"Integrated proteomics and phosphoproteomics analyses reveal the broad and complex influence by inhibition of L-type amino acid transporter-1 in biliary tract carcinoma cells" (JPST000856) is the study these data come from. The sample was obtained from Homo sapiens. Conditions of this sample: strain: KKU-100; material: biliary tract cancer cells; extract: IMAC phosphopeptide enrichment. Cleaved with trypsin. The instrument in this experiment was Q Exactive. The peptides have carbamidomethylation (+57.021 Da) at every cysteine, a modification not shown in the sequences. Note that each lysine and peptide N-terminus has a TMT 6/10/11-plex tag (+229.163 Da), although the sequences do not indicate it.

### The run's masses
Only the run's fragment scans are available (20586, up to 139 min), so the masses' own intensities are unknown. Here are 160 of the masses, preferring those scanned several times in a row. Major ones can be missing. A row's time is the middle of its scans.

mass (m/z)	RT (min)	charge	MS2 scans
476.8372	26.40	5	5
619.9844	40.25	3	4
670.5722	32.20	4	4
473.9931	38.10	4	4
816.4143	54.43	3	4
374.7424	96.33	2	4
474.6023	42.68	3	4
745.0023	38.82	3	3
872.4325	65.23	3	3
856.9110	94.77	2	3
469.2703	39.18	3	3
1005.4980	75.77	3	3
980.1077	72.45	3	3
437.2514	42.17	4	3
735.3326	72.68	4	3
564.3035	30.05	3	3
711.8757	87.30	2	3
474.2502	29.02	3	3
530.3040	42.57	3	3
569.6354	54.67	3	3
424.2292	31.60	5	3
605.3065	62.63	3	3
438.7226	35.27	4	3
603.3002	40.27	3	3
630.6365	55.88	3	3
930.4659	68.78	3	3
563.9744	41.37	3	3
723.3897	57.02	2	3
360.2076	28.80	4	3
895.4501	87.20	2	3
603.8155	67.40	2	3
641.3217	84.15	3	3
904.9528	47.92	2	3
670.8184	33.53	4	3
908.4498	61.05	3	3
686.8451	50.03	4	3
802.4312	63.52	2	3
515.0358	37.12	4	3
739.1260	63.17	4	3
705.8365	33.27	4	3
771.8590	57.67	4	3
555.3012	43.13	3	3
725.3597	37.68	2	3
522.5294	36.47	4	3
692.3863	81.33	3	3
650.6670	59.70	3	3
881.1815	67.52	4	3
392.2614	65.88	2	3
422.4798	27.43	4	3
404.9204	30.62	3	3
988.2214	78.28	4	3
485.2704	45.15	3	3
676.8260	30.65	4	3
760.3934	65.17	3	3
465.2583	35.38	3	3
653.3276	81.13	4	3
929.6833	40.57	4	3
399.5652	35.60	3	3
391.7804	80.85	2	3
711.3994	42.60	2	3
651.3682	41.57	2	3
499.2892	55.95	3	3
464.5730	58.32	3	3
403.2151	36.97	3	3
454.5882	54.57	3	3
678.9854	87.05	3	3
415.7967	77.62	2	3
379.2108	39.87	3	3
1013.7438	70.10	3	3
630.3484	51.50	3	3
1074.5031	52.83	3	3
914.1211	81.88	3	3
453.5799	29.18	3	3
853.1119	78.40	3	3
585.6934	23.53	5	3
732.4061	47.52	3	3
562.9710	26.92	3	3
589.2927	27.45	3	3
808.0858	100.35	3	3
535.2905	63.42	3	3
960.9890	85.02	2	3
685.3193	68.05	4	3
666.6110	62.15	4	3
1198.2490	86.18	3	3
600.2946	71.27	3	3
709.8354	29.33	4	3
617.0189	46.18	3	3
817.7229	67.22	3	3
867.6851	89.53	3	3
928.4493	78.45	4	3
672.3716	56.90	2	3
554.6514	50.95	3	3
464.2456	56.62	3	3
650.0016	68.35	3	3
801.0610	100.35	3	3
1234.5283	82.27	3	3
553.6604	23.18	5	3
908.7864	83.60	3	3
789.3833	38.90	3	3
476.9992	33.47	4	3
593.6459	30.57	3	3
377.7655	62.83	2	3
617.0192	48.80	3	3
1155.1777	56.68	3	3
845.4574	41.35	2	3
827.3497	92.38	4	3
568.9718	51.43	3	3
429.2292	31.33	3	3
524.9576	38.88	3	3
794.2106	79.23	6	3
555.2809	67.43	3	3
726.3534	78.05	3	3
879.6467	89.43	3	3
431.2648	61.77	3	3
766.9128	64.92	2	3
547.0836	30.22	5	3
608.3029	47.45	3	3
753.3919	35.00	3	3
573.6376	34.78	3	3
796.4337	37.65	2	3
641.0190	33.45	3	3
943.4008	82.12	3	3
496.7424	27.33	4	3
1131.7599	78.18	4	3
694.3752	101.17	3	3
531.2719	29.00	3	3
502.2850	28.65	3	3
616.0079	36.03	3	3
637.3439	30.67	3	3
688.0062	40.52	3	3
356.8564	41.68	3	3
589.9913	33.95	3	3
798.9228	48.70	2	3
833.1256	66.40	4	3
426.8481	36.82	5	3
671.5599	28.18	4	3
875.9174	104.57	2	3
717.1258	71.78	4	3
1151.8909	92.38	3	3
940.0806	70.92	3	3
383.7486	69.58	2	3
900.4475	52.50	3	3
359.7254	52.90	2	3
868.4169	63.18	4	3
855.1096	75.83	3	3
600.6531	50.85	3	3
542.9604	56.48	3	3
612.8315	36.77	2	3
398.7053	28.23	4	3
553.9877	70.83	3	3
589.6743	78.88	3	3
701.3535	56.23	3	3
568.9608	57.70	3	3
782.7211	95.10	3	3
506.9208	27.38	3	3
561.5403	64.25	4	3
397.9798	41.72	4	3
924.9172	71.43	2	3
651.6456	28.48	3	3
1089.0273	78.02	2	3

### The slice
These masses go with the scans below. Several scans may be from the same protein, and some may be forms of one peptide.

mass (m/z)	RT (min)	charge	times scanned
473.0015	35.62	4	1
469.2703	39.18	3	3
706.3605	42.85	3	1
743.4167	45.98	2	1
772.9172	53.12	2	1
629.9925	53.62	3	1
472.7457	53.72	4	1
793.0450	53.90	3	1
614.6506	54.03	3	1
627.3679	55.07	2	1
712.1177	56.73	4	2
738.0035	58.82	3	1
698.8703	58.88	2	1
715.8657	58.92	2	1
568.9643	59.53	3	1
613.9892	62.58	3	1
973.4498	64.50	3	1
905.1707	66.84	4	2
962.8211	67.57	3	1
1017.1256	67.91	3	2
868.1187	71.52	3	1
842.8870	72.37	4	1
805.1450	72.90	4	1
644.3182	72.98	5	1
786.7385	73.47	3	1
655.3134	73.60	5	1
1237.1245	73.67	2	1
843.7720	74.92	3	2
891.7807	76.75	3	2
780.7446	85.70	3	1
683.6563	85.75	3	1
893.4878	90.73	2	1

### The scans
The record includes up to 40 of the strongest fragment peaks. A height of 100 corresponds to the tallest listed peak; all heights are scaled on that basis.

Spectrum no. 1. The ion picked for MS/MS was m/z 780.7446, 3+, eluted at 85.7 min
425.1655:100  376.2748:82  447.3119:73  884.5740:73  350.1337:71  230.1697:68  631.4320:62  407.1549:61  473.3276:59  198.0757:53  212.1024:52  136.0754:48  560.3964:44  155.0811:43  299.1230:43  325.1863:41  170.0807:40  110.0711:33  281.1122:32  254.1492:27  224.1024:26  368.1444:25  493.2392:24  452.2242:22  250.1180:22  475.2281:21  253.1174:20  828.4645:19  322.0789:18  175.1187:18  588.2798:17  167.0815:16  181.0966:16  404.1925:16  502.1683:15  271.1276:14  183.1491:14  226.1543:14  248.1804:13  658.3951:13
Peptide call: DGYQQNFKRGSGQSGPR
How sure: less likely, 20%
Could also be: ISIS[Phospho]LET[Phospho]VT[Phospho]PKPK (less likely, 10%); IS[Phospho]IS[Phospho]LETVT[Phospho]PKPK (less likely, 5%); anything else (more likely than not, 65%)
Assigned peaks (top candidate): 136.08 -> imm Y, 175.12 -> y(1), 230.17 -> intact tag

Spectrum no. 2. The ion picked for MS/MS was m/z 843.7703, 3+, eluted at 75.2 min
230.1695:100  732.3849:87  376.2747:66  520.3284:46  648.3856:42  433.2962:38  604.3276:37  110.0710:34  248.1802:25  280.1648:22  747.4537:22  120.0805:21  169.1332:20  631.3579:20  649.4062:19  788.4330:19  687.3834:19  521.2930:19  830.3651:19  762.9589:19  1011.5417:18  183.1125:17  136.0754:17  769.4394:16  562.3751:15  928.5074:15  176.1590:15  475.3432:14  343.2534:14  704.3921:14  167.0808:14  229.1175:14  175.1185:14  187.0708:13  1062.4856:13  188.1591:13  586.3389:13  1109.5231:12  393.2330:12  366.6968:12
Peptide call: YQT[Phospho]QPVTLGEVEQVQSGK
How sure: almost certain, 99%
Assigned peaks: 136.08 -> imm Y, 187.07 -> int. GE, 229.12 -> int. EV, 230.17 -> intact tag, 376.27 -> y(1), 393.23 -> b(1), 433.30 -> y(2), 520.33 -> y(3), 521.29 -> b(2), 604.33 -> b(3)-H3PO4, 631.36 -> y(4)-NH3, 648.39 -> y(4), 732.38 -> b(4)-H3PO4, 747.45 -> y(5), 830.37 -> b(4), 928.51 -> b(6)-H3PO4, 1109.52 -> b(7)-H2O

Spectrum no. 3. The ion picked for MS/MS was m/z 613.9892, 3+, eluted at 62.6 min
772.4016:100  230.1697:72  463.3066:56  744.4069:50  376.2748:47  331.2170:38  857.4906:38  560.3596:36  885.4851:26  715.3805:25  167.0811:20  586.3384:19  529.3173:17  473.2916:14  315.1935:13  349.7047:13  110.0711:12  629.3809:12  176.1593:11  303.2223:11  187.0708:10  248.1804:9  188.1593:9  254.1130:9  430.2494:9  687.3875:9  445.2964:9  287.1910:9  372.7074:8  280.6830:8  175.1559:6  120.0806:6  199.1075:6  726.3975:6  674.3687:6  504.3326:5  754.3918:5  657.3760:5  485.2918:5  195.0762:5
Peptide call: TPTGEGLLDS[Phospho]PSK
How sure: almost certain, 99%
Assigned peaks: 187.07 -> int. GE, 199.11 -> int. PT, 230.17 -> intact tag, 280.68 -> y(3)²⁺, 303.22 -> a(1), 315.19 -> y(4)-H3PO4²⁺, 331.22 -> b(1), 372.71 -> y(5)-H3PO4²⁺, 376.27 -> y(1), 445.30 -> y(2)-H2O, 463.31 -> y(2), 529.32 -> b(3), 560.36 -> y(3), 586.34 -> b(4), 629.38 -> y(4)-H3PO4, 687.39 -> a(5), 715.38 -> b(5), 744.41 -> y(5)-H3PO4, 754.39 -> b(6)-H2O, 772.40 -> b(6), 857.49 -> y(6)-H3PO4, 885.49 -> b(7)

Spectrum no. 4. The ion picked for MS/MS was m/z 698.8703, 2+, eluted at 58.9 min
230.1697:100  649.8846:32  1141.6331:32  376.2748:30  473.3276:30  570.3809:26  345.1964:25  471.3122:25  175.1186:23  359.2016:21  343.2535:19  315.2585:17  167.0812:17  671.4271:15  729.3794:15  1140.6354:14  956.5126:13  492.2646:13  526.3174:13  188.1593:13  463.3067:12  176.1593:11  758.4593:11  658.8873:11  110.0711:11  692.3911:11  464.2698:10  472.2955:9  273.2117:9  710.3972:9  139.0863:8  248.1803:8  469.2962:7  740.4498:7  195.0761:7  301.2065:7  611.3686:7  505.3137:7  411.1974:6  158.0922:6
Peptide call: IQVTSLS[Phospho]PSR
How sure: more likely than not, 75%
Could also be: anything else (less likely, 25%)
Assigned peaks: 158.09 -> y(1)-NH3, 175.12 -> y(1), 230.17 -> intact tag, 315.26 -> a(1), 343.25 -> b(1), 359.20 -> y(3), 471.31 -> b(2), 570.38 -> b(3), 649.88 -> parent-H3PO4²⁺, 671.43 -> b(4), 740.45 -> b(5)-H2O, 758.46 -> b(5), 956.51 -> y(9)-H3PO4

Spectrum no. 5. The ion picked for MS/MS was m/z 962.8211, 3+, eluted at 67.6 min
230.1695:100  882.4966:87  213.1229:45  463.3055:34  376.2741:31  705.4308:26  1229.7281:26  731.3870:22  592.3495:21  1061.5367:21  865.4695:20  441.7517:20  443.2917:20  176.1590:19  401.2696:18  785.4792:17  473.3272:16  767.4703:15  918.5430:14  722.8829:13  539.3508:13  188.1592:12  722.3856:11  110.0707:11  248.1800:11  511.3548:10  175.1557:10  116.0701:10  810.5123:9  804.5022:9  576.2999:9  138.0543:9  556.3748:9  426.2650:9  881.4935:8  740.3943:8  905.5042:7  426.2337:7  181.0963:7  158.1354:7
Peptide call: GRLPNN[Deamidated]S[Phospho]S[Phospho]RPSTPTINVLESK
How sure: highly likely, 90%
Assigned peaks: 230.17 -> intact tag, 376.27 -> y(1), 426.23 -> int. PTIN, 426.27 -> b(2)-NH3, 441.75 -> b(6)²⁺, 443.29 -> b(2), 463.31 -> y(2), 539.35 -> b(3)-NH3, 556.37 -> b(3), 592.35 -> y(3), 705.43 -> y(4), 767.47 -> b(5), 804.50 -> y(5), 865.47 -> b(6)-NH3, 882.50 -> b(6), 918.54 -> y(6), 1229.73 -> y(9)

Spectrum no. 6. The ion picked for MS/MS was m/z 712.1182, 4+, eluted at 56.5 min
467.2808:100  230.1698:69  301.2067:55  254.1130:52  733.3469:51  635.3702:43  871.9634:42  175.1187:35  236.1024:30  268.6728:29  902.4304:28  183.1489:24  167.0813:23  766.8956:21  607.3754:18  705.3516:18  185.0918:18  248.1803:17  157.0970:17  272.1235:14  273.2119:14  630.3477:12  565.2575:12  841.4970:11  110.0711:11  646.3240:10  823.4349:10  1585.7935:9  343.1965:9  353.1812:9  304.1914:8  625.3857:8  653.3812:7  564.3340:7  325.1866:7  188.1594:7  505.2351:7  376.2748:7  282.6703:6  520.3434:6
Peptide call: APS[Phospho]PAPSSVPLGSEKPSNVSQDR
How sure: almost certain, 99%
Assigned peaks: 157.10 -> int. PS-CO, 167.08 -> int. PS-H2O, 175.12 -> y(1), 185.09 -> int. PS, 230.17 -> intact tag, 254.11 -> int. PSS-H2O, 272.12 -> int. PSS, 273.21 -> a(1), 301.21 -> b(1), 353.18 -> int. PAPS, 467.28 -> b(3)-H3PO4, 505.24 -> y(4), 564.33 -> b(4)-H3PO4, 565.26 -> b(3), 630.35 -> y(9)²⁺, 635.37 -> b(5)-H3PO4, 705.35 -> a(5), 733.35 -> b(5), 766.90 -> y(12)²⁺, 823.43 -> y(13)²⁺, 841.50 -> int. PLGSEK, 871.96 -> y(14)²⁺, 902.43 -> y(8)

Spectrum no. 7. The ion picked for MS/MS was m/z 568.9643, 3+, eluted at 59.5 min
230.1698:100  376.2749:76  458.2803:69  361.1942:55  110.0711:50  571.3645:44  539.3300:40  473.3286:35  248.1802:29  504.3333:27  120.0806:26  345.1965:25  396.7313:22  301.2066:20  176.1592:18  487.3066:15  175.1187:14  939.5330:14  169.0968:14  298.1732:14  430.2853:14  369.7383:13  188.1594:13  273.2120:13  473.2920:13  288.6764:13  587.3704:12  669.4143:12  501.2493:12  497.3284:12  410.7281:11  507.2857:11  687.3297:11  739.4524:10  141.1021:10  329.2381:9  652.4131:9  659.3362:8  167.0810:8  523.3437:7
Peptide call: VEHGS[Phospho]VALPAIM[Oxidation]R
How sure: highly likely, 95%
Assigned peaks: 110.07 -> imm H, 175.12 -> y(1), 230.17 -> intact tag, 298.17 -> b(3)²⁺, 329.24 -> b(1), 361.19 -> b(5)-H3PO4²⁺, 410.73 -> b(6)-H3PO4²⁺, 430.29 -> a(2), 458.28 -> b(2), 539.33 -> y(5)-CH4SO, 652.41 -> y(6)-CH4SO

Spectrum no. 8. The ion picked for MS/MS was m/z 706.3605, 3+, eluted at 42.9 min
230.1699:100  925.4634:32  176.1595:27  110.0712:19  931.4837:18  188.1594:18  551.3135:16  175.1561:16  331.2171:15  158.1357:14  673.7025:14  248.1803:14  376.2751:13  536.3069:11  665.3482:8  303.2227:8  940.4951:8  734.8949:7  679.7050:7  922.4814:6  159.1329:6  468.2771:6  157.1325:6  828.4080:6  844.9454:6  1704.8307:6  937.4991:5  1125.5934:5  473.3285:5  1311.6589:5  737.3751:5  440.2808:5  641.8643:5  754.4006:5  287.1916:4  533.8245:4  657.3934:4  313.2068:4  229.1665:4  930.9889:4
Peptide call: THT[Phospho]GEKPYECK
How sure: almost certain, 99%
Assigned peaks: 110.07 -> imm H, 230.17 -> intact tag, 303.22 -> a(1), 331.22 -> b(1), 376.28 -> y(1), 440.28 -> a(2), 468.28 -> b(2), 536.31 -> y(2), 551.31 -> b(3)-H3PO4, 641.86 -> y(6)²⁺, 665.35 -> y(3), 673.70 -> parent-H3PO4³⁺, 734.89 -> y(8)²⁺, 737.38 -> b(5)-H3PO4, 828.41 -> y(4), 844.95 -> y(10)-H3PO4²⁺, 925.46 -> y(5)

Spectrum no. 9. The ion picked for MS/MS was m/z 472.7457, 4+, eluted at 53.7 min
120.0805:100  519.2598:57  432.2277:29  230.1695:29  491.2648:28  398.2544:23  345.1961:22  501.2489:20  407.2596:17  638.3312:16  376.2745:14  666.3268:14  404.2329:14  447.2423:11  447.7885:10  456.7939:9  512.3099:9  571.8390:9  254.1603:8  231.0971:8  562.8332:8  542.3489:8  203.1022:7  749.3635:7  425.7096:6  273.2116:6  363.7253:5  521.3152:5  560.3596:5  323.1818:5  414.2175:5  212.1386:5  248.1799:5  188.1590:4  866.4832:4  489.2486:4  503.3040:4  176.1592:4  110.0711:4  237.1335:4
Peptide call: DSSFTEVPRS[Phospho]PK
How sure: more likely than not, 75%
Could also be: DSSFT[Phospho]EVPRSPK (less likely, 25%)
Positional isomers that this scan does not fully resolve.
Assigned peaks (top candidate): 120.08 -> imm F, 203.10 -> int. TE-CO, 230.17 -> intact tag, 231.10 -> int. TE, 254.16 -> int. PR, 345.20 -> b(1), 376.27 -> y(1), 398.25 -> y(5)-H3PO4²⁺, 404.23 -> a(2), 414.22 -> b(2)-H2O, 432.23 -> b(2), 447.24 -> y(5)²⁺, 447.79 -> y(6)-H3PO4²⁺, 491.26 -> a(3), 501.25 -> b(3)-H2O, 512.31 -> y(7)-H3PO4²⁺, 519.26 -> b(3), 542.35 -> y(3)-H3PO4, 562.83 -> y(8)-H3PO4²⁺, 638.33 -> a(4), 666.33 -> b(4), 749.36 -> b(5)-H2O

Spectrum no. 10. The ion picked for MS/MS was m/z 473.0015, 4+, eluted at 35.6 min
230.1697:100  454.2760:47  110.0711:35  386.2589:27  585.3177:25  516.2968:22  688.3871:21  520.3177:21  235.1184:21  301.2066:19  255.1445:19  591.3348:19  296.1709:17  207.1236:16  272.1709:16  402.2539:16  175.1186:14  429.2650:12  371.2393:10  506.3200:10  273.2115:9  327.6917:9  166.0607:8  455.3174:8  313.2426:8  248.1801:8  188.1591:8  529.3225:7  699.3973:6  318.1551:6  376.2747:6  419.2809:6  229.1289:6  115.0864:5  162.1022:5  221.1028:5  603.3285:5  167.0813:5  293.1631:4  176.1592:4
Peptide call: ATNS[Phospho]PKPHM[Oxidation]VPR
How sure: almost certain, 99%
Assigned peaks: 110.07 -> imm H, 175.12 -> y(1), 230.17 -> intact tag, 255.14 -> y(2)-NH3, 272.17 -> y(2), 273.21 -> a(1), 301.21 -> b(1), 371.24 -> y(3), 402.25 -> b(2), 454.28 -> y(4)-CH4SO, 516.30 -> b(3), 520.32 -> b(6)-H3PO4²⁺, 585.32 -> b(4)-H3PO4, 591.33 -> y(5)-CH4SO, 688.39 -> y(6)-CH4SO

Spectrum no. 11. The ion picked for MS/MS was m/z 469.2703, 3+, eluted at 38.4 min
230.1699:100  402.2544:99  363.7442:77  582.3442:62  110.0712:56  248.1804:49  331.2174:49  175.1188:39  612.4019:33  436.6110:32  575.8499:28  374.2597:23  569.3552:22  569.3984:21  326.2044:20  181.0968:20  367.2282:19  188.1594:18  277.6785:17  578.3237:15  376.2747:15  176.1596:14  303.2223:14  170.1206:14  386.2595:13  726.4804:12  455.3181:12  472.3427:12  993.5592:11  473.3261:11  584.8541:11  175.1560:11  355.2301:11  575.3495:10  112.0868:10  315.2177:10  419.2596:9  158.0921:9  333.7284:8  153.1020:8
Peptide call: TAPT[Phospho]PPKR
How sure: almost certain, 99%
Assigned peaks: 112.09 -> imm R-NH3, 158.09 -> y(1)-NH3, 175.12 -> y(1), 230.17 -> intact tag, 303.22 -> a(1), 315.22 -> y(3)²⁺, 331.22 -> b(1), 355.23 -> y(4)-NH3²⁺, 363.74 -> y(4)²⁺, 374.26 -> a(2), 402.25 -> b(2), 436.61 -> parent-H3PO4³⁺, 455.32 -> int. PK, 582.34 -> b(4)-H3PO4, 612.40 -> y(3)-NH3, 726.48 -> y(4)

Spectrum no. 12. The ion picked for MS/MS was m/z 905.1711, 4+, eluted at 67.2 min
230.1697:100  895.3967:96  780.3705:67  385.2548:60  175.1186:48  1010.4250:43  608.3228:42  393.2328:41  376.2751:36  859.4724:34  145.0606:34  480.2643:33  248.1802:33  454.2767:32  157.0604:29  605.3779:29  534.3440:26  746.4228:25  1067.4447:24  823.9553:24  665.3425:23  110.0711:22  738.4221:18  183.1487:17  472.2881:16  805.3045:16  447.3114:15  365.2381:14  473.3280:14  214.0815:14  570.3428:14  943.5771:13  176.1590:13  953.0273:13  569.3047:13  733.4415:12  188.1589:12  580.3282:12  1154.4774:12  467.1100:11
Peptide call: YSQGDDDGSSSSGGSSVAGSQSTLFKDS[Phospho]PLR
How sure: more likely than not, 80%
Could also be: YSQGDDDGSSSSGGSSVAGSQS[Phospho]TLFKDSPLR (less likely, 5%); YSQGDDDGSSSSGGSSVAGS[Phospho]QSTLFKDSPLR (less likely, 5%); YSQGDDDGSSSSGGSSVAGSQST[Phospho]LFKDSPLR (less likely, 5%)
Positional isomers that this scan does not fully resolve.
Assigned peaks (top candidate): 145.06 -> int. GS, 175.12 -> y(1), 230.17 -> intact tag, 365.24 -> a(1), 385.25 -> y(3), 393.23 -> b(1), 454.28 -> y(4)-H3PO4, 480.26 -> b(2), 569.30 -> y(5)-H3PO4, 580.33 -> a(3), 608.32 -> b(3), 665.34 -> b(4), 733.44 -> int. LFKD, 780.37 -> b(5), 823.96 -> y(13)-H3PO4²⁺, 859.47 -> y(14)-H3PO4²⁺, 895.40 -> b(6), 1010.43 -> b(7), 1067.44 -> b(8), 1154.48 -> b(9)

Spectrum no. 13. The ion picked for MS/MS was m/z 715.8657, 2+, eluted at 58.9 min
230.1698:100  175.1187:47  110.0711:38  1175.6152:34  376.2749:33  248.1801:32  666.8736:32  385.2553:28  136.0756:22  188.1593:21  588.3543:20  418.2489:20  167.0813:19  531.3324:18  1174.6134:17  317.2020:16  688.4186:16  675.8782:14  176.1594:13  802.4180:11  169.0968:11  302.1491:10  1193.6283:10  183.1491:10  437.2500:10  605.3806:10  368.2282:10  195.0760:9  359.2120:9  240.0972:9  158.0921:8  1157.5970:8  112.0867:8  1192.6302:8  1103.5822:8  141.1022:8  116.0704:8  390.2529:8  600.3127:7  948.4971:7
Peptide call: STLGQYS[Phospho]PLR
How sure: almost certain, 99%
Assigned peaks: 112.09 -> imm R-NH3, 136.08 -> imm Y, 158.09 -> y(1)-NH3, 175.12 -> y(1), 230.17 -> intact tag, 317.20 -> b(1), 368.23 -> y(3)-NH3, 385.26 -> y(3), 390.25 -> a(2), 418.25 -> b(2), 531.33 -> b(3), 588.35 -> b(4), 666.87 -> parent-H3PO4²⁺, 802.42 -> y(7)-H3PO4, 948.50 -> b(7)-H3PO4

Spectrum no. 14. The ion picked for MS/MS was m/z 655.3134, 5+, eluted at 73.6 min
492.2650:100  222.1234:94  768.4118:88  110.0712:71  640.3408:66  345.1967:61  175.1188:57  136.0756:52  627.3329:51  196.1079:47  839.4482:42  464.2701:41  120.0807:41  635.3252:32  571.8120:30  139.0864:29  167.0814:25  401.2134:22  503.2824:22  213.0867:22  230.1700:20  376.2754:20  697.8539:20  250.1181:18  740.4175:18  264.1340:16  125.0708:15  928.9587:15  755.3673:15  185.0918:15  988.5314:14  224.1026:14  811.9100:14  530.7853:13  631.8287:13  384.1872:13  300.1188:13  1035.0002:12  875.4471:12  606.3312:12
Peptide call: DFYLATS[Phospho]PPDSFLDDHHLTRPHPER
How sure: highly likely, 90%
Could also be: DFYLAT[Phospho]SPPDSFLDDHHLTRPHPER (less likely, 5%)
Positional isomers that this scan does not fully resolve.
Assigned peaks (top candidate): 110.07 -> imm H, 120.08 -> imm F, 136.08 -> imm Y, 175.12 -> y(1), 185.09 -> int. PD-CO, 213.09 -> int. PD, 230.17 -> intact tag, 300.12 -> int. PDS, 345.20 -> b(1), 384.19 -> y(3)-NH3, 401.21 -> y(3), 464.27 -> a(2), 492.27 -> b(2), 503.28 -> y(8)²⁺, 571.81 -> y(9)²⁺, 627.33 -> a(3), 631.83 -> y(10)-NH3²⁺, 635.33 -> y(5), 640.34 -> y(10)²⁺, 697.85 -> y(11)²⁺, 740.42 -> a(4), 755.37 -> y(12)²⁺, 768.41 -> b(4), 811.91 -> y(13)²⁺, 839.45 -> b(5), 875.45 -> y(7)-NH3, 928.96 -> y(15)²⁺, 988.53 -> y(8)-NH3, 1035.00 -> y(17)²⁺

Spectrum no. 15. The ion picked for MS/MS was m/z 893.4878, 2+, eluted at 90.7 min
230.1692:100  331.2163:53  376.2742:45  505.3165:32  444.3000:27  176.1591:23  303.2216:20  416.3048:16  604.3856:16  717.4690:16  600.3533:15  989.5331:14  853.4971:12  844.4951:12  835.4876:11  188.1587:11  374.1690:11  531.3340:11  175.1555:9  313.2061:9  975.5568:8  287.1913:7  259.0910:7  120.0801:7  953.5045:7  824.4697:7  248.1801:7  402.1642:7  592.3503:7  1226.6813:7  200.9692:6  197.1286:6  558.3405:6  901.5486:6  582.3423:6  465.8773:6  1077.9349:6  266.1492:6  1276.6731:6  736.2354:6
Peptide call: TISS[Phospho]LEEIVEK
How sure: almost certain, 98%
Assigned peaks: 230.17 -> intact tag, 259.09 -> int. EE, 303.22 -> a(1), 331.22 -> b(1), 376.27 -> y(1), 416.30 -> a(2), 444.30 -> b(2), 505.32 -> y(2), 531.33 -> b(3), 600.35 -> b(4)-H3PO4, 604.39 -> y(3), 717.47 -> y(4), 844.50 -> parent-H3PO4²⁺, 975.56 -> y(6)

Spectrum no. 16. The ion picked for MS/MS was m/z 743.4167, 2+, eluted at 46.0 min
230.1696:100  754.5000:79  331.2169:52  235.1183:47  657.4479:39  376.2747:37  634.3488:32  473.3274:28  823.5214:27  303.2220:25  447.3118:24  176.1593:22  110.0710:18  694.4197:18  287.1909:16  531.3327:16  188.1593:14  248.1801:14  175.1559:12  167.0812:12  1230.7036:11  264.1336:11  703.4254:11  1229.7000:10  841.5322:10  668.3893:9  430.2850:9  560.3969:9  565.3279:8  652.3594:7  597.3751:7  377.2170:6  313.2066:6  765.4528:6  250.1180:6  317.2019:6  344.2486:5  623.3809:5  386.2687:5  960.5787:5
Peptide call: TPHS[Phospho]PPLAK
How sure: almost certain, 99%
Assigned peaks: 110.07 -> imm H, 230.17 -> intact tag, 235.12 -> int. PH, 303.22 -> a(1), 331.22 -> b(1), 376.27 -> y(1), 430.29 -> y(2)-NH3, 447.31 -> y(2), 560.40 -> y(3), 565.33 -> b(3), 634.35 -> b(4)-H3PO4, 657.45 -> y(4), 694.42 -> parent-H3PO4²⁺, 754.50 -> y(5), 823.52 -> y(6)-H3PO4, 960.58 -> y(7)-H3PO4

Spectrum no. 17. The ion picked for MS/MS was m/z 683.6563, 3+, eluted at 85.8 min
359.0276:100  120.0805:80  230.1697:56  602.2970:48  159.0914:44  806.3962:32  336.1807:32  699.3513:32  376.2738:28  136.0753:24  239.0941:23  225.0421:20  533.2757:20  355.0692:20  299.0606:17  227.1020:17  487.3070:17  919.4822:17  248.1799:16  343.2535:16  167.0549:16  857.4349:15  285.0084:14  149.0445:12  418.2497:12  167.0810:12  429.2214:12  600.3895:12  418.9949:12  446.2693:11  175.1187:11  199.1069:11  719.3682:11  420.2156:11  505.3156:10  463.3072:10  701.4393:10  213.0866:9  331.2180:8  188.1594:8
Peptide call: TSDS[Phospho]PWFLSGSETLGR
How sure: almost certain, 99%
Assigned peaks: 120.08 -> imm F, 159.09 -> imm W, 175.12 -> y(1), 230.17 -> intact tag, 331.22 -> b(1), 418.25 -> b(2), 446.27 -> y(4), 533.28 -> b(3), 602.30 -> b(4)-H3PO4, 699.35 -> b(5)-H3PO4, 719.37 -> y(7), 806.40 -> y(8), 919.48 -> y(9)

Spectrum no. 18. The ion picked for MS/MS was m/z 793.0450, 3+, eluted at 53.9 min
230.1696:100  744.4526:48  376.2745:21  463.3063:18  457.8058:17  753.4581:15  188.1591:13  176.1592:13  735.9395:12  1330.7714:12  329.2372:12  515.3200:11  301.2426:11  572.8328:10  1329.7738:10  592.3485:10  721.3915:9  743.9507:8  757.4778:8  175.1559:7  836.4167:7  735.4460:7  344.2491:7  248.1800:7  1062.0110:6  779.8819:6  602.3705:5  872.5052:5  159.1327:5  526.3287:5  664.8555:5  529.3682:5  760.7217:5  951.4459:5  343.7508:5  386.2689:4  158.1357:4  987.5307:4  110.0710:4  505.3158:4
Peptide call: VKLDDDS[Phospho]DDDEESK
How sure: almost certain, 99%
Assigned peaks: 230.17 -> intact tag, 301.24 -> a(1), 329.24 -> b(1), 343.75 -> b(2)²⁺, 376.27 -> y(1), 457.81 -> b(4)²⁺, 463.31 -> y(2), 515.32 -> b(5)²⁺, 572.83 -> b(6)²⁺, 592.35 -> y(3), 664.86 -> b(8)-H3PO4²⁺, 721.39 -> y(4), 779.88 -> b(10)-H3PO4²⁺, 836.42 -> y(5), 951.45 -> y(6)

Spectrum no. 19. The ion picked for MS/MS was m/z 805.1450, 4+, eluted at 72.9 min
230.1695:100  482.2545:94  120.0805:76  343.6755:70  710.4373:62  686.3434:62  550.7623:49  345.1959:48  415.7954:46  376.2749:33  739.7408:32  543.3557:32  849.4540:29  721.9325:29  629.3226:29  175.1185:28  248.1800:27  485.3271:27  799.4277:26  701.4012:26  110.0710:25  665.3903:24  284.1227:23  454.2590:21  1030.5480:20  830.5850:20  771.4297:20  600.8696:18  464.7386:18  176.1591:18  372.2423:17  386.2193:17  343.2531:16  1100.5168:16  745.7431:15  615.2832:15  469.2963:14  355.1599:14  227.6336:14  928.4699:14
Peptide call: DHFGLEGDEESTMLEDSVS[Phospho]PKK
How sure: more likely than not, 75%
Could also be: DHFGLEGDEESTMLEDS[Phospho]VSPKK (less likely, 25%)
Positional isomers that this scan does not fully resolve.
Assigned peaks (top candidate): 110.07 -> imm H, 120.08 -> imm F, 230.17 -> intact tag, 343.68 -> b(4)²⁺, 345.20 -> b(1), 376.27 -> y(1), 415.80 -> y(3)²⁺, 454.26 -> a(2), 464.74 -> b(6)²⁺, 482.25 -> b(2), 543.36 -> y(6)-H3PO4²⁺, 550.76 -> b(8)²⁺, 600.87 -> y(7)-H3PO4²⁺, 615.28 -> b(9)²⁺, 629.32 -> b(3), 665.39 -> y(8)-H3PO4²⁺, 686.34 -> b(4), 721.93 -> y(9)-H3PO4²⁺, 771.43 -> a(5), 799.43 -> b(5), 830.59 -> y(3), 928.47 -> b(6), 1100.52 -> b(8)

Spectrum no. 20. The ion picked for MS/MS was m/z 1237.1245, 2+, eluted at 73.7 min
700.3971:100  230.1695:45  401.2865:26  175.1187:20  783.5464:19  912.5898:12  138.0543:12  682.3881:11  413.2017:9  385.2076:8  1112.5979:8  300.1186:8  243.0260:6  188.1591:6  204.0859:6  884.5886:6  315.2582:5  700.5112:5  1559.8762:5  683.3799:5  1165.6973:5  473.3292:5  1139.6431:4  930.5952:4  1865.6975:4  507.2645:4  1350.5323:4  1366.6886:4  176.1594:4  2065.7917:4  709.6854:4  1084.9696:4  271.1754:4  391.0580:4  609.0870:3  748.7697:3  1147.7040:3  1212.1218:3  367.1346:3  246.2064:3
Peptide call: IKTEPS[Phospho]S[Phospho]PLSDPSDIIR
How sure: more likely than not, 70%
Could also be: IKT[Phospho]EPSS[Phospho]PLSDPSDIIR (less likely, 10%); anything else (less likely, 20%)
Positional isomers that this scan does not fully resolve.
Assigned peaks (top candidate): 175.12 -> y(1), 230.17 -> intact tag, 271.18 -> y(2)-NH3, 300.12 -> int. SDP, 315.26 -> a(1), 401.29 -> y(3), 413.20 -> int. PLSD, 682.39 -> y(6)-H2O, 700.40 -> y(6), 700.51 -> b(2), 783.55 -> b(3)-H2O, 912.59 -> b(4)-H2O, 930.60 -> b(4), 1112.60 -> y(10)

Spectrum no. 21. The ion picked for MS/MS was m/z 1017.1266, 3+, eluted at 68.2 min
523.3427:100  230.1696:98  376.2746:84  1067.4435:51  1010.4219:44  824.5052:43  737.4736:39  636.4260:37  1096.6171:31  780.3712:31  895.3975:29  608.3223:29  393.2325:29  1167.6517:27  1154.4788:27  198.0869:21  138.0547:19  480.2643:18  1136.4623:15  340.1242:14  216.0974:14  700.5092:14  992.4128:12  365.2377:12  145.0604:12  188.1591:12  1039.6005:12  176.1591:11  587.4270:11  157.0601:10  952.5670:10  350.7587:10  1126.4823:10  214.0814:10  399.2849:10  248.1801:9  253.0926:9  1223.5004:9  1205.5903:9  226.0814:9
Peptide call: YSQGDDDGSSSS[Phospho]GGSSVAGSQSTLFK
How sure: less likely, 25%
Could also be: YSQGDDDGSSS[Phospho]SGGSSVAGSQSTLFK (less likely, 20%); YSQGDDDGSSSSGGS[Phospho]SVAGSQSTLFK (less likely, 20%); YSQGDDDGSSSSGGSS[Phospho]VAGSQSTLFK (less likely, 20%); anything else (less likely, 15%)
Positional isomers that this scan does not fully resolve.
Assigned peaks (top candidate): 145.06 -> int. GS, 198.09 -> int. SQ-H2O, 216.10 -> int. SQ, 230.17 -> intact tag, 365.24 -> a(1), 376.27 -> y(1), 393.23 -> b(1), 480.26 -> b(2), 523.34 -> y(2), 608.32 -> b(3), 636.43 -> y(3), 737.47 -> y(4), 780.37 -> b(5), 824.51 -> y(5), 895.40 -> b(6), 952.57 -> y(6), 992.41 -> b(7)-H2O, 1010.42 -> b(7), 1039.60 -> y(7), 1067.44 -> b(8), 1096.62 -> y(8), 1126.48 -> a(9), 1136.46 -> b(9)-H2O, 1154.48 -> b(9), 1167.65 -> y(9), 1223.50 -> b(10)-H2O

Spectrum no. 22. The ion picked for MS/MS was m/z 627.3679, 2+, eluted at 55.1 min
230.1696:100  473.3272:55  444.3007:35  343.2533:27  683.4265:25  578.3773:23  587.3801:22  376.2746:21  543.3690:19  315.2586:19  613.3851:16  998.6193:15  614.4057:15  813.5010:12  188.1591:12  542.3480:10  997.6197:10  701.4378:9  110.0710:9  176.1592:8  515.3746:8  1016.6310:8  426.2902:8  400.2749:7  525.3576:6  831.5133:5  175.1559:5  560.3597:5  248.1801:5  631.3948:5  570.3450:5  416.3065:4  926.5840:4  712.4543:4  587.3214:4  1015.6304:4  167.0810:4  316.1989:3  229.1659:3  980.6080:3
Peptide call: LTVAS[Phospho]PK
How sure: almost certain, 99%
Assigned peaks: 230.17 -> intact tag, 315.26 -> a(1), 343.25 -> b(1), 376.27 -> y(1), 416.31 -> a(2), 426.29 -> b(2)-H2O, 444.30 -> b(2), 473.33 -> y(2), 515.37 -> a(3), 525.36 -> b(3)-H2O, 542.35 -> y(3)-H3PO4, 543.37 -> b(3), 578.38 -> parent-H3PO4²⁺, 613.39 -> y(4)-H3PO4, 614.41 -> b(4), 683.43 -> b(5)-H3PO4, 712.45 -> y(5)-H3PO4, 813.50 -> y(6)-H3PO4

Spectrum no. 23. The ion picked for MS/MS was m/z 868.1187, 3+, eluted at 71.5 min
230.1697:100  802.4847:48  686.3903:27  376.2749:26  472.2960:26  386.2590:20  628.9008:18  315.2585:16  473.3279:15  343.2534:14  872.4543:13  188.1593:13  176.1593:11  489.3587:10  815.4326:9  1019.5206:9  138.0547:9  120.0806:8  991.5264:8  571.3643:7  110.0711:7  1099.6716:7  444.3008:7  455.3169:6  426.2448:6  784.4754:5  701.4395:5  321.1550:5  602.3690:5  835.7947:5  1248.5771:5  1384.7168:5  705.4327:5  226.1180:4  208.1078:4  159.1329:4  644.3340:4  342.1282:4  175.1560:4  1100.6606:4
Peptide call: IEVDEGFCS[Phospho]PKPSEIK
How sure: almost certain, 99%
Assigned peaks: 120.08 -> imm F, 230.17 -> intact tag, 315.26 -> a(1), 343.25 -> b(1), 376.27 -> y(1), 444.30 -> a(2), 455.32 -> int. PK, 472.30 -> b(2), 489.36 -> y(2), 571.36 -> b(3), 628.90 -> y(7)²⁺, 686.39 -> b(4), 705.43 -> y(4), 784.48 -> y(5)-H2O, 802.48 -> y(5), 815.43 -> b(5), 872.45 -> b(6), 991.53 -> a(7), 1019.52 -> b(7), 1248.58 -> b(9)-H3PO4

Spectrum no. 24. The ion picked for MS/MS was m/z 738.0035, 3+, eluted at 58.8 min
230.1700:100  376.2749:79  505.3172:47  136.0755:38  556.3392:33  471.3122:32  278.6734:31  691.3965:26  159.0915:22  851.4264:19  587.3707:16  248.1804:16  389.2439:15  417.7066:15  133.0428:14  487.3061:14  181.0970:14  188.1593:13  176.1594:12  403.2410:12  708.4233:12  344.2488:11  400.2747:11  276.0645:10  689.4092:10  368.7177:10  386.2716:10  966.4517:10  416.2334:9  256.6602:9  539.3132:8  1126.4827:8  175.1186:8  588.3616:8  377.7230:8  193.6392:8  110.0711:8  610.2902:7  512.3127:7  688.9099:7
Peptide call: RTS[Phospho]PTAYCDCWEK
How sure: highly likely, 85%
Could also be: RT[Phospho]SPTAYCDCWEK (less likely, 10%)
Positional isomers that this scan does not fully resolve.
Assigned peaks (top candidate): 133.04 -> imm C(cam), 136.08 -> imm Y, 159.09 -> imm W, 193.64 -> b(1)²⁺, 230.17 -> intact tag, 276.06 -> int. CD, 278.67 -> b(3)-H3PO4²⁺, 376.27 -> y(1), 377.72 -> b(5)-H3PO4²⁺, 386.27 -> b(1), 417.71 -> b(5)-H2O²⁺, 487.31 -> y(2)-H2O, 505.32 -> y(2), 556.34 -> b(3)-H3PO4, 691.40 -> y(3), 851.43 -> y(4), 966.45 -> y(5), 1126.48 -> y(6)

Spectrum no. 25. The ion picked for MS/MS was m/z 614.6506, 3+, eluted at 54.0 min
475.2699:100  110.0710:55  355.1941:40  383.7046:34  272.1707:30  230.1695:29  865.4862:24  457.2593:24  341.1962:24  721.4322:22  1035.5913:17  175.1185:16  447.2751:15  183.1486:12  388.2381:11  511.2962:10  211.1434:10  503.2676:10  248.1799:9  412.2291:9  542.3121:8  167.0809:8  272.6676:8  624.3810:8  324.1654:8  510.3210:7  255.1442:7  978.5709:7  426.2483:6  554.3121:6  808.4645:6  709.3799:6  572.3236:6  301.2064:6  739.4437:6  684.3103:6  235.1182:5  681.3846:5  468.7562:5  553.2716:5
Peptide call: ASSPHGLGSPLVAS[Phospho]PR
How sure: highly likely, 90%
Assigned peaks: 110.07 -> imm H, 175.12 -> y(1), 183.15 -> int. PL-CO, 211.14 -> int. PL, 230.17 -> intact tag, 235.12 -> int. PH, 255.14 -> y(2)-NH3, 272.17 -> y(2), 301.21 -> b(1), 341.20 -> y(3)-H3PO4, 355.19 -> b(5)²⁺, 383.70 -> b(6)²⁺, 388.24 -> b(2), 412.23 -> y(4)-H3PO4, 447.28 -> a(3), 457.26 -> b(3)-H2O, 468.76 -> b(8)²⁺, 475.27 -> b(3), 503.27 -> b(9)-H2O²⁺, 511.30 -> y(5)-H3PO4, 554.31 -> b(4)-H2O, 572.32 -> b(4), 624.38 -> y(6)-H3PO4, 681.38 -> a(5), 709.38 -> b(5), 721.43 -> y(7)-H3PO4, 808.46 -> y(8)-H3PO4, 865.49 -> y(9)-H3PO4, 978.57 -> y(10)-H3PO4, 1035.59 -> y(11)-H3PO4

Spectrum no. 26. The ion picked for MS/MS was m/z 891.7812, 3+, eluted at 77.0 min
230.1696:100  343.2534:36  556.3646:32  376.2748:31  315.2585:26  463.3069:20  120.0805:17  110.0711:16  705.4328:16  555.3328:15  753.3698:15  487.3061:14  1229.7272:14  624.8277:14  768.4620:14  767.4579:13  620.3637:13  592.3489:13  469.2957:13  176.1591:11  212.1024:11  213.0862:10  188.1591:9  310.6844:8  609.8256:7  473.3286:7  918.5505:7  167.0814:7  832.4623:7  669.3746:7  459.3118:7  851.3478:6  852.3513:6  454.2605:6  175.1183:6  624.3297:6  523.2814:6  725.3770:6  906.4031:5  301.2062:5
Compared with scan 5, the neutral mass is about 213.12 Da lighter. Recurring here: that scan's y(1), y(2), y(3), y(4), y(6) and y(9). Moved by the same mass: scan 5's b(3) to 343.25 (b(1) here), b(6) to 669.37 (b(4) here).
Peptide call: LPN[Deamidated]NS[Phospho]SRPS[Phospho]TPTINVLESK
How sure: highly likely, 85%
Could also be: anything else (less likely, 15%)
Assigned peaks: 230.17 -> intact tag, 315.26 -> a(1), 343.25 -> b(1), 376.27 -> y(1), 463.31 -> y(2), 555.33 -> b(3), 592.35 -> y(3), 669.37 -> b(4), 705.43 -> y(4), 918.55 -> y(6), 1229.73 -> y(9)

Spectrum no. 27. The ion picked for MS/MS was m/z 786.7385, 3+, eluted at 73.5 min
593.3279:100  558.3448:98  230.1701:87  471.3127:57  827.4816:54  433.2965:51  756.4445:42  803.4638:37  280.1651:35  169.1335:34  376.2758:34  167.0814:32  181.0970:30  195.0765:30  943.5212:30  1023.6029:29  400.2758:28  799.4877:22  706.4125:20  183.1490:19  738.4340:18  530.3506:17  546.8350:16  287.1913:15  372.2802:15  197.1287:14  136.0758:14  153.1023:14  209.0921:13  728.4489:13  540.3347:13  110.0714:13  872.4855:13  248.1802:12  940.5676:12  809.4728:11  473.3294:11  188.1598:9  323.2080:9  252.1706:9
Peptide call: GLASPTAIT[Phospho]PVAS[Phospho]PICGK
How sure: almost certain, 99%
Assigned peaks: 169.13 -> int. PV-CO, 197.13 -> int. PV, 230.17 -> intact tag, 287.19 -> b(1), 372.28 -> a(2), 376.28 -> y(1), 400.28 -> b(2), 433.30 -> y(2), 471.31 -> b(3), 530.35 -> a(4), 540.33 -> b(4)-H2O, 558.34 -> b(4), 593.33 -> y(3), 706.41 -> y(4), 728.45 -> a(6), 738.43 -> b(6)-H2O, 756.44 -> b(6), 799.49 -> a(7), 803.46 -> y(5), 809.47 -> b(7)-H2O, 827.48 -> b(7), 872.49 -> y(6)-H3PO4, 940.57 -> b(8), 943.52 -> y(7)-H3PO4, 1023.60 -> b(9)-H3PO4

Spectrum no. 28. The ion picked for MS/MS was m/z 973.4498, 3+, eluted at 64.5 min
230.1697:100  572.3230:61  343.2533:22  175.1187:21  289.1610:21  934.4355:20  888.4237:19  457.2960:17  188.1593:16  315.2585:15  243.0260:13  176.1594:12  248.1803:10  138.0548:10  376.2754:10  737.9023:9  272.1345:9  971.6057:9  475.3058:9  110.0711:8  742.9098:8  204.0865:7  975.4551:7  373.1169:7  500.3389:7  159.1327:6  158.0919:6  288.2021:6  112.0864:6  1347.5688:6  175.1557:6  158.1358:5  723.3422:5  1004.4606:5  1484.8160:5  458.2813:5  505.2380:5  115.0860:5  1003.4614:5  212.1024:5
Peptide call: LNN[Deamidated]GGS[Phospho]DSPCDLKSPNAFSENR
How sure: highly likely, 85%
Could also be: anything else (less likely, 15%)
Assigned peaks: 112.09 -> imm R-NH3, 158.09 -> y(1)-NH3, 175.12 -> y(1), 212.10 -> int. PN, 230.17 -> intact tag, 272.13 -> y(2)-NH3, 289.16 -> y(2), 315.26 -> a(1), 343.25 -> b(1), 373.12 -> int. PCD, 457.30 -> b(2), 505.24 -> y(4), 572.32 -> b(3), 723.34 -> y(6), 934.44 -> y(8), 1003.46 -> y(9)-H2O, 1004.46 -> y(9)-H2O 13C

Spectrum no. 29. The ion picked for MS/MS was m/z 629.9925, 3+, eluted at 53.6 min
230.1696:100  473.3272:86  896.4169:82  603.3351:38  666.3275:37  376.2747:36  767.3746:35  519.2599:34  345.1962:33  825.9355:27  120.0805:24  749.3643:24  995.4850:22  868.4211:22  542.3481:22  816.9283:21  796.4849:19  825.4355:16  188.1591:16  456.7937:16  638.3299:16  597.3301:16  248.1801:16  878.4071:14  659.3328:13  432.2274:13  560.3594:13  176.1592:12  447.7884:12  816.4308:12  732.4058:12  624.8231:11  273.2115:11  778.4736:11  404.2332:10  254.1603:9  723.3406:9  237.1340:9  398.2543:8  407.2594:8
Peptide call: DSSFTEVPRS[Phospho]PK
How sure: almost certain, 99%
Assigned peaks: 120.08 -> imm F, 230.17 -> intact tag, 254.16 -> int. PR, 345.20 -> b(1), 376.27 -> y(1), 398.25 -> y(5)-H3PO4²⁺, 404.23 -> a(2), 432.23 -> b(2), 447.79 -> y(6)-H3PO4²⁺, 473.33 -> y(2), 519.26 -> b(3), 542.35 -> y(3)-H3PO4, 597.33 -> parent-H3PO4³⁺, 624.82 -> b(9)²⁺, 638.33 -> a(4), 659.33 -> b(10)-H3PO4²⁺, 666.33 -> b(4), 749.36 -> b(5)-H2O, 767.37 -> b(5), 868.42 -> a(6), 878.41 -> b(6)-H2O, 896.42 -> b(6), 995.49 -> b(7)

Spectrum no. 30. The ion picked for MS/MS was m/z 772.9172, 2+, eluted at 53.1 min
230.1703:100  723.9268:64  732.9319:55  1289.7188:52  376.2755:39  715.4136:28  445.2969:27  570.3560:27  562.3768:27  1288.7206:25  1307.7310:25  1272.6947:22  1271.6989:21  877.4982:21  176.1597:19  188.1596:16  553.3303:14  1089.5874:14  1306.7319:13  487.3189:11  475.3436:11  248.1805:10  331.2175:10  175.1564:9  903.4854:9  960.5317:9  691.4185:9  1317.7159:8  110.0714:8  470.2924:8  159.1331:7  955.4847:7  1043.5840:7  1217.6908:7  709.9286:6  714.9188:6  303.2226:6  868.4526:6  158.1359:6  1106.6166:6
Peptide call: TRT[Phospho]WESVK
How sure: almost certain, 99%
Assigned peaks: 230.17 -> intact tag, 303.22 -> a(1), 331.22 -> b(1), 376.28 -> y(1), 470.29 -> b(2)-NH3, 475.34 -> y(2), 487.32 -> b(2), 562.38 -> y(3), 570.36 -> b(3)-H3PO4, 691.42 -> y(4), 723.93 -> parent-H3PO4²⁺, 877.50 -> y(5), 960.53 -> y(6)-H3PO4

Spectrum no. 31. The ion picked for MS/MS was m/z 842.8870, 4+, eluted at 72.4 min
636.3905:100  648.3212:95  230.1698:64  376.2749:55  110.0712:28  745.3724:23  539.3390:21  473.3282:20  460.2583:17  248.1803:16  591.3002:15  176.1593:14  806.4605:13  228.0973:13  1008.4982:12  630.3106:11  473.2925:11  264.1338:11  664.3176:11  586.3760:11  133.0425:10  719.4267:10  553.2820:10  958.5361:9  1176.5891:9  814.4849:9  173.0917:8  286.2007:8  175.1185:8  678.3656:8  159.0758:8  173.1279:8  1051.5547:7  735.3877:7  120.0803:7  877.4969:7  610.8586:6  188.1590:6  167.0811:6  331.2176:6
Peptide call: TEMGPPPS[Phospho]PASTCSDASSIASSASM[Oxidation]PYK
How sure: highly likely, 85%
Could also be: anything else (less likely, 15%)
Assigned peaks: 133.04 -> imm C(cam), 159.08 -> int. AS, 230.17 -> intact tag, 331.22 -> b(1), 376.27 -> y(1), 460.26 -> b(2), 539.34 -> y(2), 591.30 -> b(3), 630.31 -> b(4)-H2O, 636.39 -> y(3), 648.32 -> b(4), 719.43 -> y(4)-CH4SO, 745.37 -> b(5), 806.46 -> y(5)-CH4SO, 877.50 -> y(6)-CH4SO, 1008.50 -> b(8)-H3PO4, 1051.55 -> y(8)-CH4SO, 1176.59 -> b(10)-H3PO4

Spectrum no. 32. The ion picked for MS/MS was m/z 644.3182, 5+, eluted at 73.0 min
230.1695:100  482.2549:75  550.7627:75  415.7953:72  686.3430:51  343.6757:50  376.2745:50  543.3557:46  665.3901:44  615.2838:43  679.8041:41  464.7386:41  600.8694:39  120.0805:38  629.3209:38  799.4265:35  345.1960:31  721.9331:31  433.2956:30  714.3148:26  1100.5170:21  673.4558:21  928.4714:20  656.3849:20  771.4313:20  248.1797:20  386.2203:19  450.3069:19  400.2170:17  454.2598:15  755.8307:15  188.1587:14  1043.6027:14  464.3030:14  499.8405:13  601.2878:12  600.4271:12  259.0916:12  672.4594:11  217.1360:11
Peptide call: DHFGLEGDEESTMLEDSVS[Phospho]PKK
How sure: almost certain, 99%
Assigned peaks: 120.08 -> imm F, 230.17 -> intact tag, 259.09 -> int. EE, 343.68 -> b(4)²⁺, 345.20 -> b(1), 376.27 -> y(1), 400.22 -> b(5)²⁺, 415.80 -> y(3)²⁺, 450.31 -> y(4)-H3PO4²⁺, 454.26 -> a(2), 464.74 -> b(6)²⁺, 482.25 -> b(2), 499.84 -> y(5)-H3PO4²⁺, 543.36 -> y(6)-H3PO4²⁺, 550.76 -> b(8)²⁺, 600.87 -> y(7)-H3PO4²⁺, 615.28 -> b(9)²⁺, 629.32 -> b(3), 665.39 -> y(8)-H3PO4²⁺, 679.80 -> b(10)²⁺, 686.34 -> b(4), 714.31 -> b(11)-H2O²⁺, 721.93 -> y(9)-H3PO4²⁺, 771.43 -> a(5), 799.43 -> b(5), 928.47 -> b(6), 1100.52 -> b(8)

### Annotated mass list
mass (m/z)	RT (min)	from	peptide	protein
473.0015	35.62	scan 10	ATNS[Phospho]PKPHM[Oxidation]VPR	ANKRD17
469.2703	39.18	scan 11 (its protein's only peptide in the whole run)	TAPT[Phospho]PPKR	ABL1 (rests on one peptide)
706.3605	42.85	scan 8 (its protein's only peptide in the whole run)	THT[Phospho]GEKPYECK	ZNF546 (or a close relative) (rests on one peptide)
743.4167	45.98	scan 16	TPHS[Phospho]PPLAK	TNS4
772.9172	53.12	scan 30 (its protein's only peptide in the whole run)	TRT[Phospho]WESVK	NUDT5 (rests on one peptide)
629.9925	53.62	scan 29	DSSFTEVPRS[Phospho]PK	SVIL
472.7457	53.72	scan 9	DSSFTEVPRS[Phospho]PK (site uncertain)	SVIL
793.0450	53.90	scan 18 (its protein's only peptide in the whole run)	VKLDDDS[Phospho]DDDEESK	SFSWAP (rests on one peptide)
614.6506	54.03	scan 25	ASSPHGLGSPLVAS[Phospho]PR	TNS4
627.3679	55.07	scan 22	LTVAS[Phospho]PK	ANKRD17
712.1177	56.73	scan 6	APS[Phospho]PAPSSVPLGSEKPSNVSQDR	ANKRD17
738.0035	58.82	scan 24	RTS[Phospho]PTAYCDCWEK (site uncertain)	UBR5
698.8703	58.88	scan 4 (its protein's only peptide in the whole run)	IQVTSLS[Phospho]PSR (uncertain)	CNTLN, if the peptide is right (rests on one peptide)
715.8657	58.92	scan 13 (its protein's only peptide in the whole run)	STLGQYS[Phospho]PLR	CFAP97 (rests on one peptide)
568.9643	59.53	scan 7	VEHGS[Phospho]VALPAIM[Oxidation]R	TLN1
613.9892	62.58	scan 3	TPTGEGLLDS[Phospho]PSK	SVIL
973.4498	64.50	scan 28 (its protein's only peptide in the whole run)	LNN[Deamidated]GGS[Phospho]DSPCDLKSPNAFSENR	RAB11FIP2 (rests on one peptide)
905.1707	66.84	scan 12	YSQGDDDGSSSSGGSSVAGSQSTLFKDS[Phospho]PLR (site uncertain)	SUN2
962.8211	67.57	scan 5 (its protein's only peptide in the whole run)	GRLPNN[Deamidated]S[Phospho]S[Phospho]RPSTPTINVLESK	EZH2 (rests on one peptide)
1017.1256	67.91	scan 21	YSQGDDDGSSSS[Phospho]GGSSVAGSQSTLFK (only a guess)	SUN2, if the peptide is right
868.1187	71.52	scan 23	IEVDEGFCS[Phospho]PKPSEIK	MED13
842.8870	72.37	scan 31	TEMGPPPS[Phospho]PASTCSDASSIASSASM[Oxidation]PYK	UBR5
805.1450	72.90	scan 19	DHFGLEGDEESTMLEDSVS[Phospho]PKK (site uncertain)	TLN1
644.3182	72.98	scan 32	DHFGLEGDEESTMLEDSVS[Phospho]PKK	TLN1
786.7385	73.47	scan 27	GLASPTAIT[Phospho]PVAS[Phospho]PICGK	SVIL
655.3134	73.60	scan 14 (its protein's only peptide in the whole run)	DFYLATS[Phospho]PPDSFLDDHHLTRPHPER (site uncertain)	PRKAA1 (rests on one peptide)
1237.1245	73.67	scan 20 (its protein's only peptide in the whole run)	IKTEPS[Phospho]S[Phospho]PLSDPSDIIR (site uncertain)	ZBTB21 (rests on one peptide)
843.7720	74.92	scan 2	YQT[Phospho]QPVTLGEVEQVQSGK	SVIL
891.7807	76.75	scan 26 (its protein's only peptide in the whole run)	LPN[Deamidated]NS[Phospho]SRPS[Phospho]TPTINVLESK	EZH2 (rests on one peptide)
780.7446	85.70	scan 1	DGYQQNFKRGSGQSGPR (only a guess)	-
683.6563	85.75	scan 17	TSDS[Phospho]PWFLSGSETLGR	UBR5
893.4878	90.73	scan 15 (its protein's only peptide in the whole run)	TISS[Phospho]LEEIVEK	TMEM192 (rests on one peptide)

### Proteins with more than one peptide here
- Scans 2, 3, 9, 27 and 29: 4 peptides of Supervillin (SVIL, O95425). These scans cover residues 236-247, 850-867, 1111-1123 and 1222-1239 of its 2214 residues.
- Scans 5 and 26: 2 peptides of Histone-lysine N-methyltransferase EZH2 (EZH2, Q15910). These scans cover residues 356-376 of its 746 residues.
- Scans 6, 10 and 22: 3 peptides of Ankyrin repeat domain-containing protein 17 (ANKRD17, O75179). These scans cover residues 1705-1711, 1937-1948 and 2399-2421 of its 2603 residues.
- Scans 7, 19 and 32: 2 peptides of Talin-1 (TLN1, Q9Y490). These scans cover residues 407-428 and 442-454 of its 2541 residues.
- Scans 16 and 25: 2 peptides of Tensin-4 (TNS4, Q8IZW8). These scans cover residues 240-255 and 347-355 of its 715 residues.
- Scans 17, 24 and 31: 3 peptides of E3 ubiquitin-protein ligase UBR5 (UBR5, O95071). These scans cover residues 107-122, 605-632 and 1225-1237 of its 2799 residues.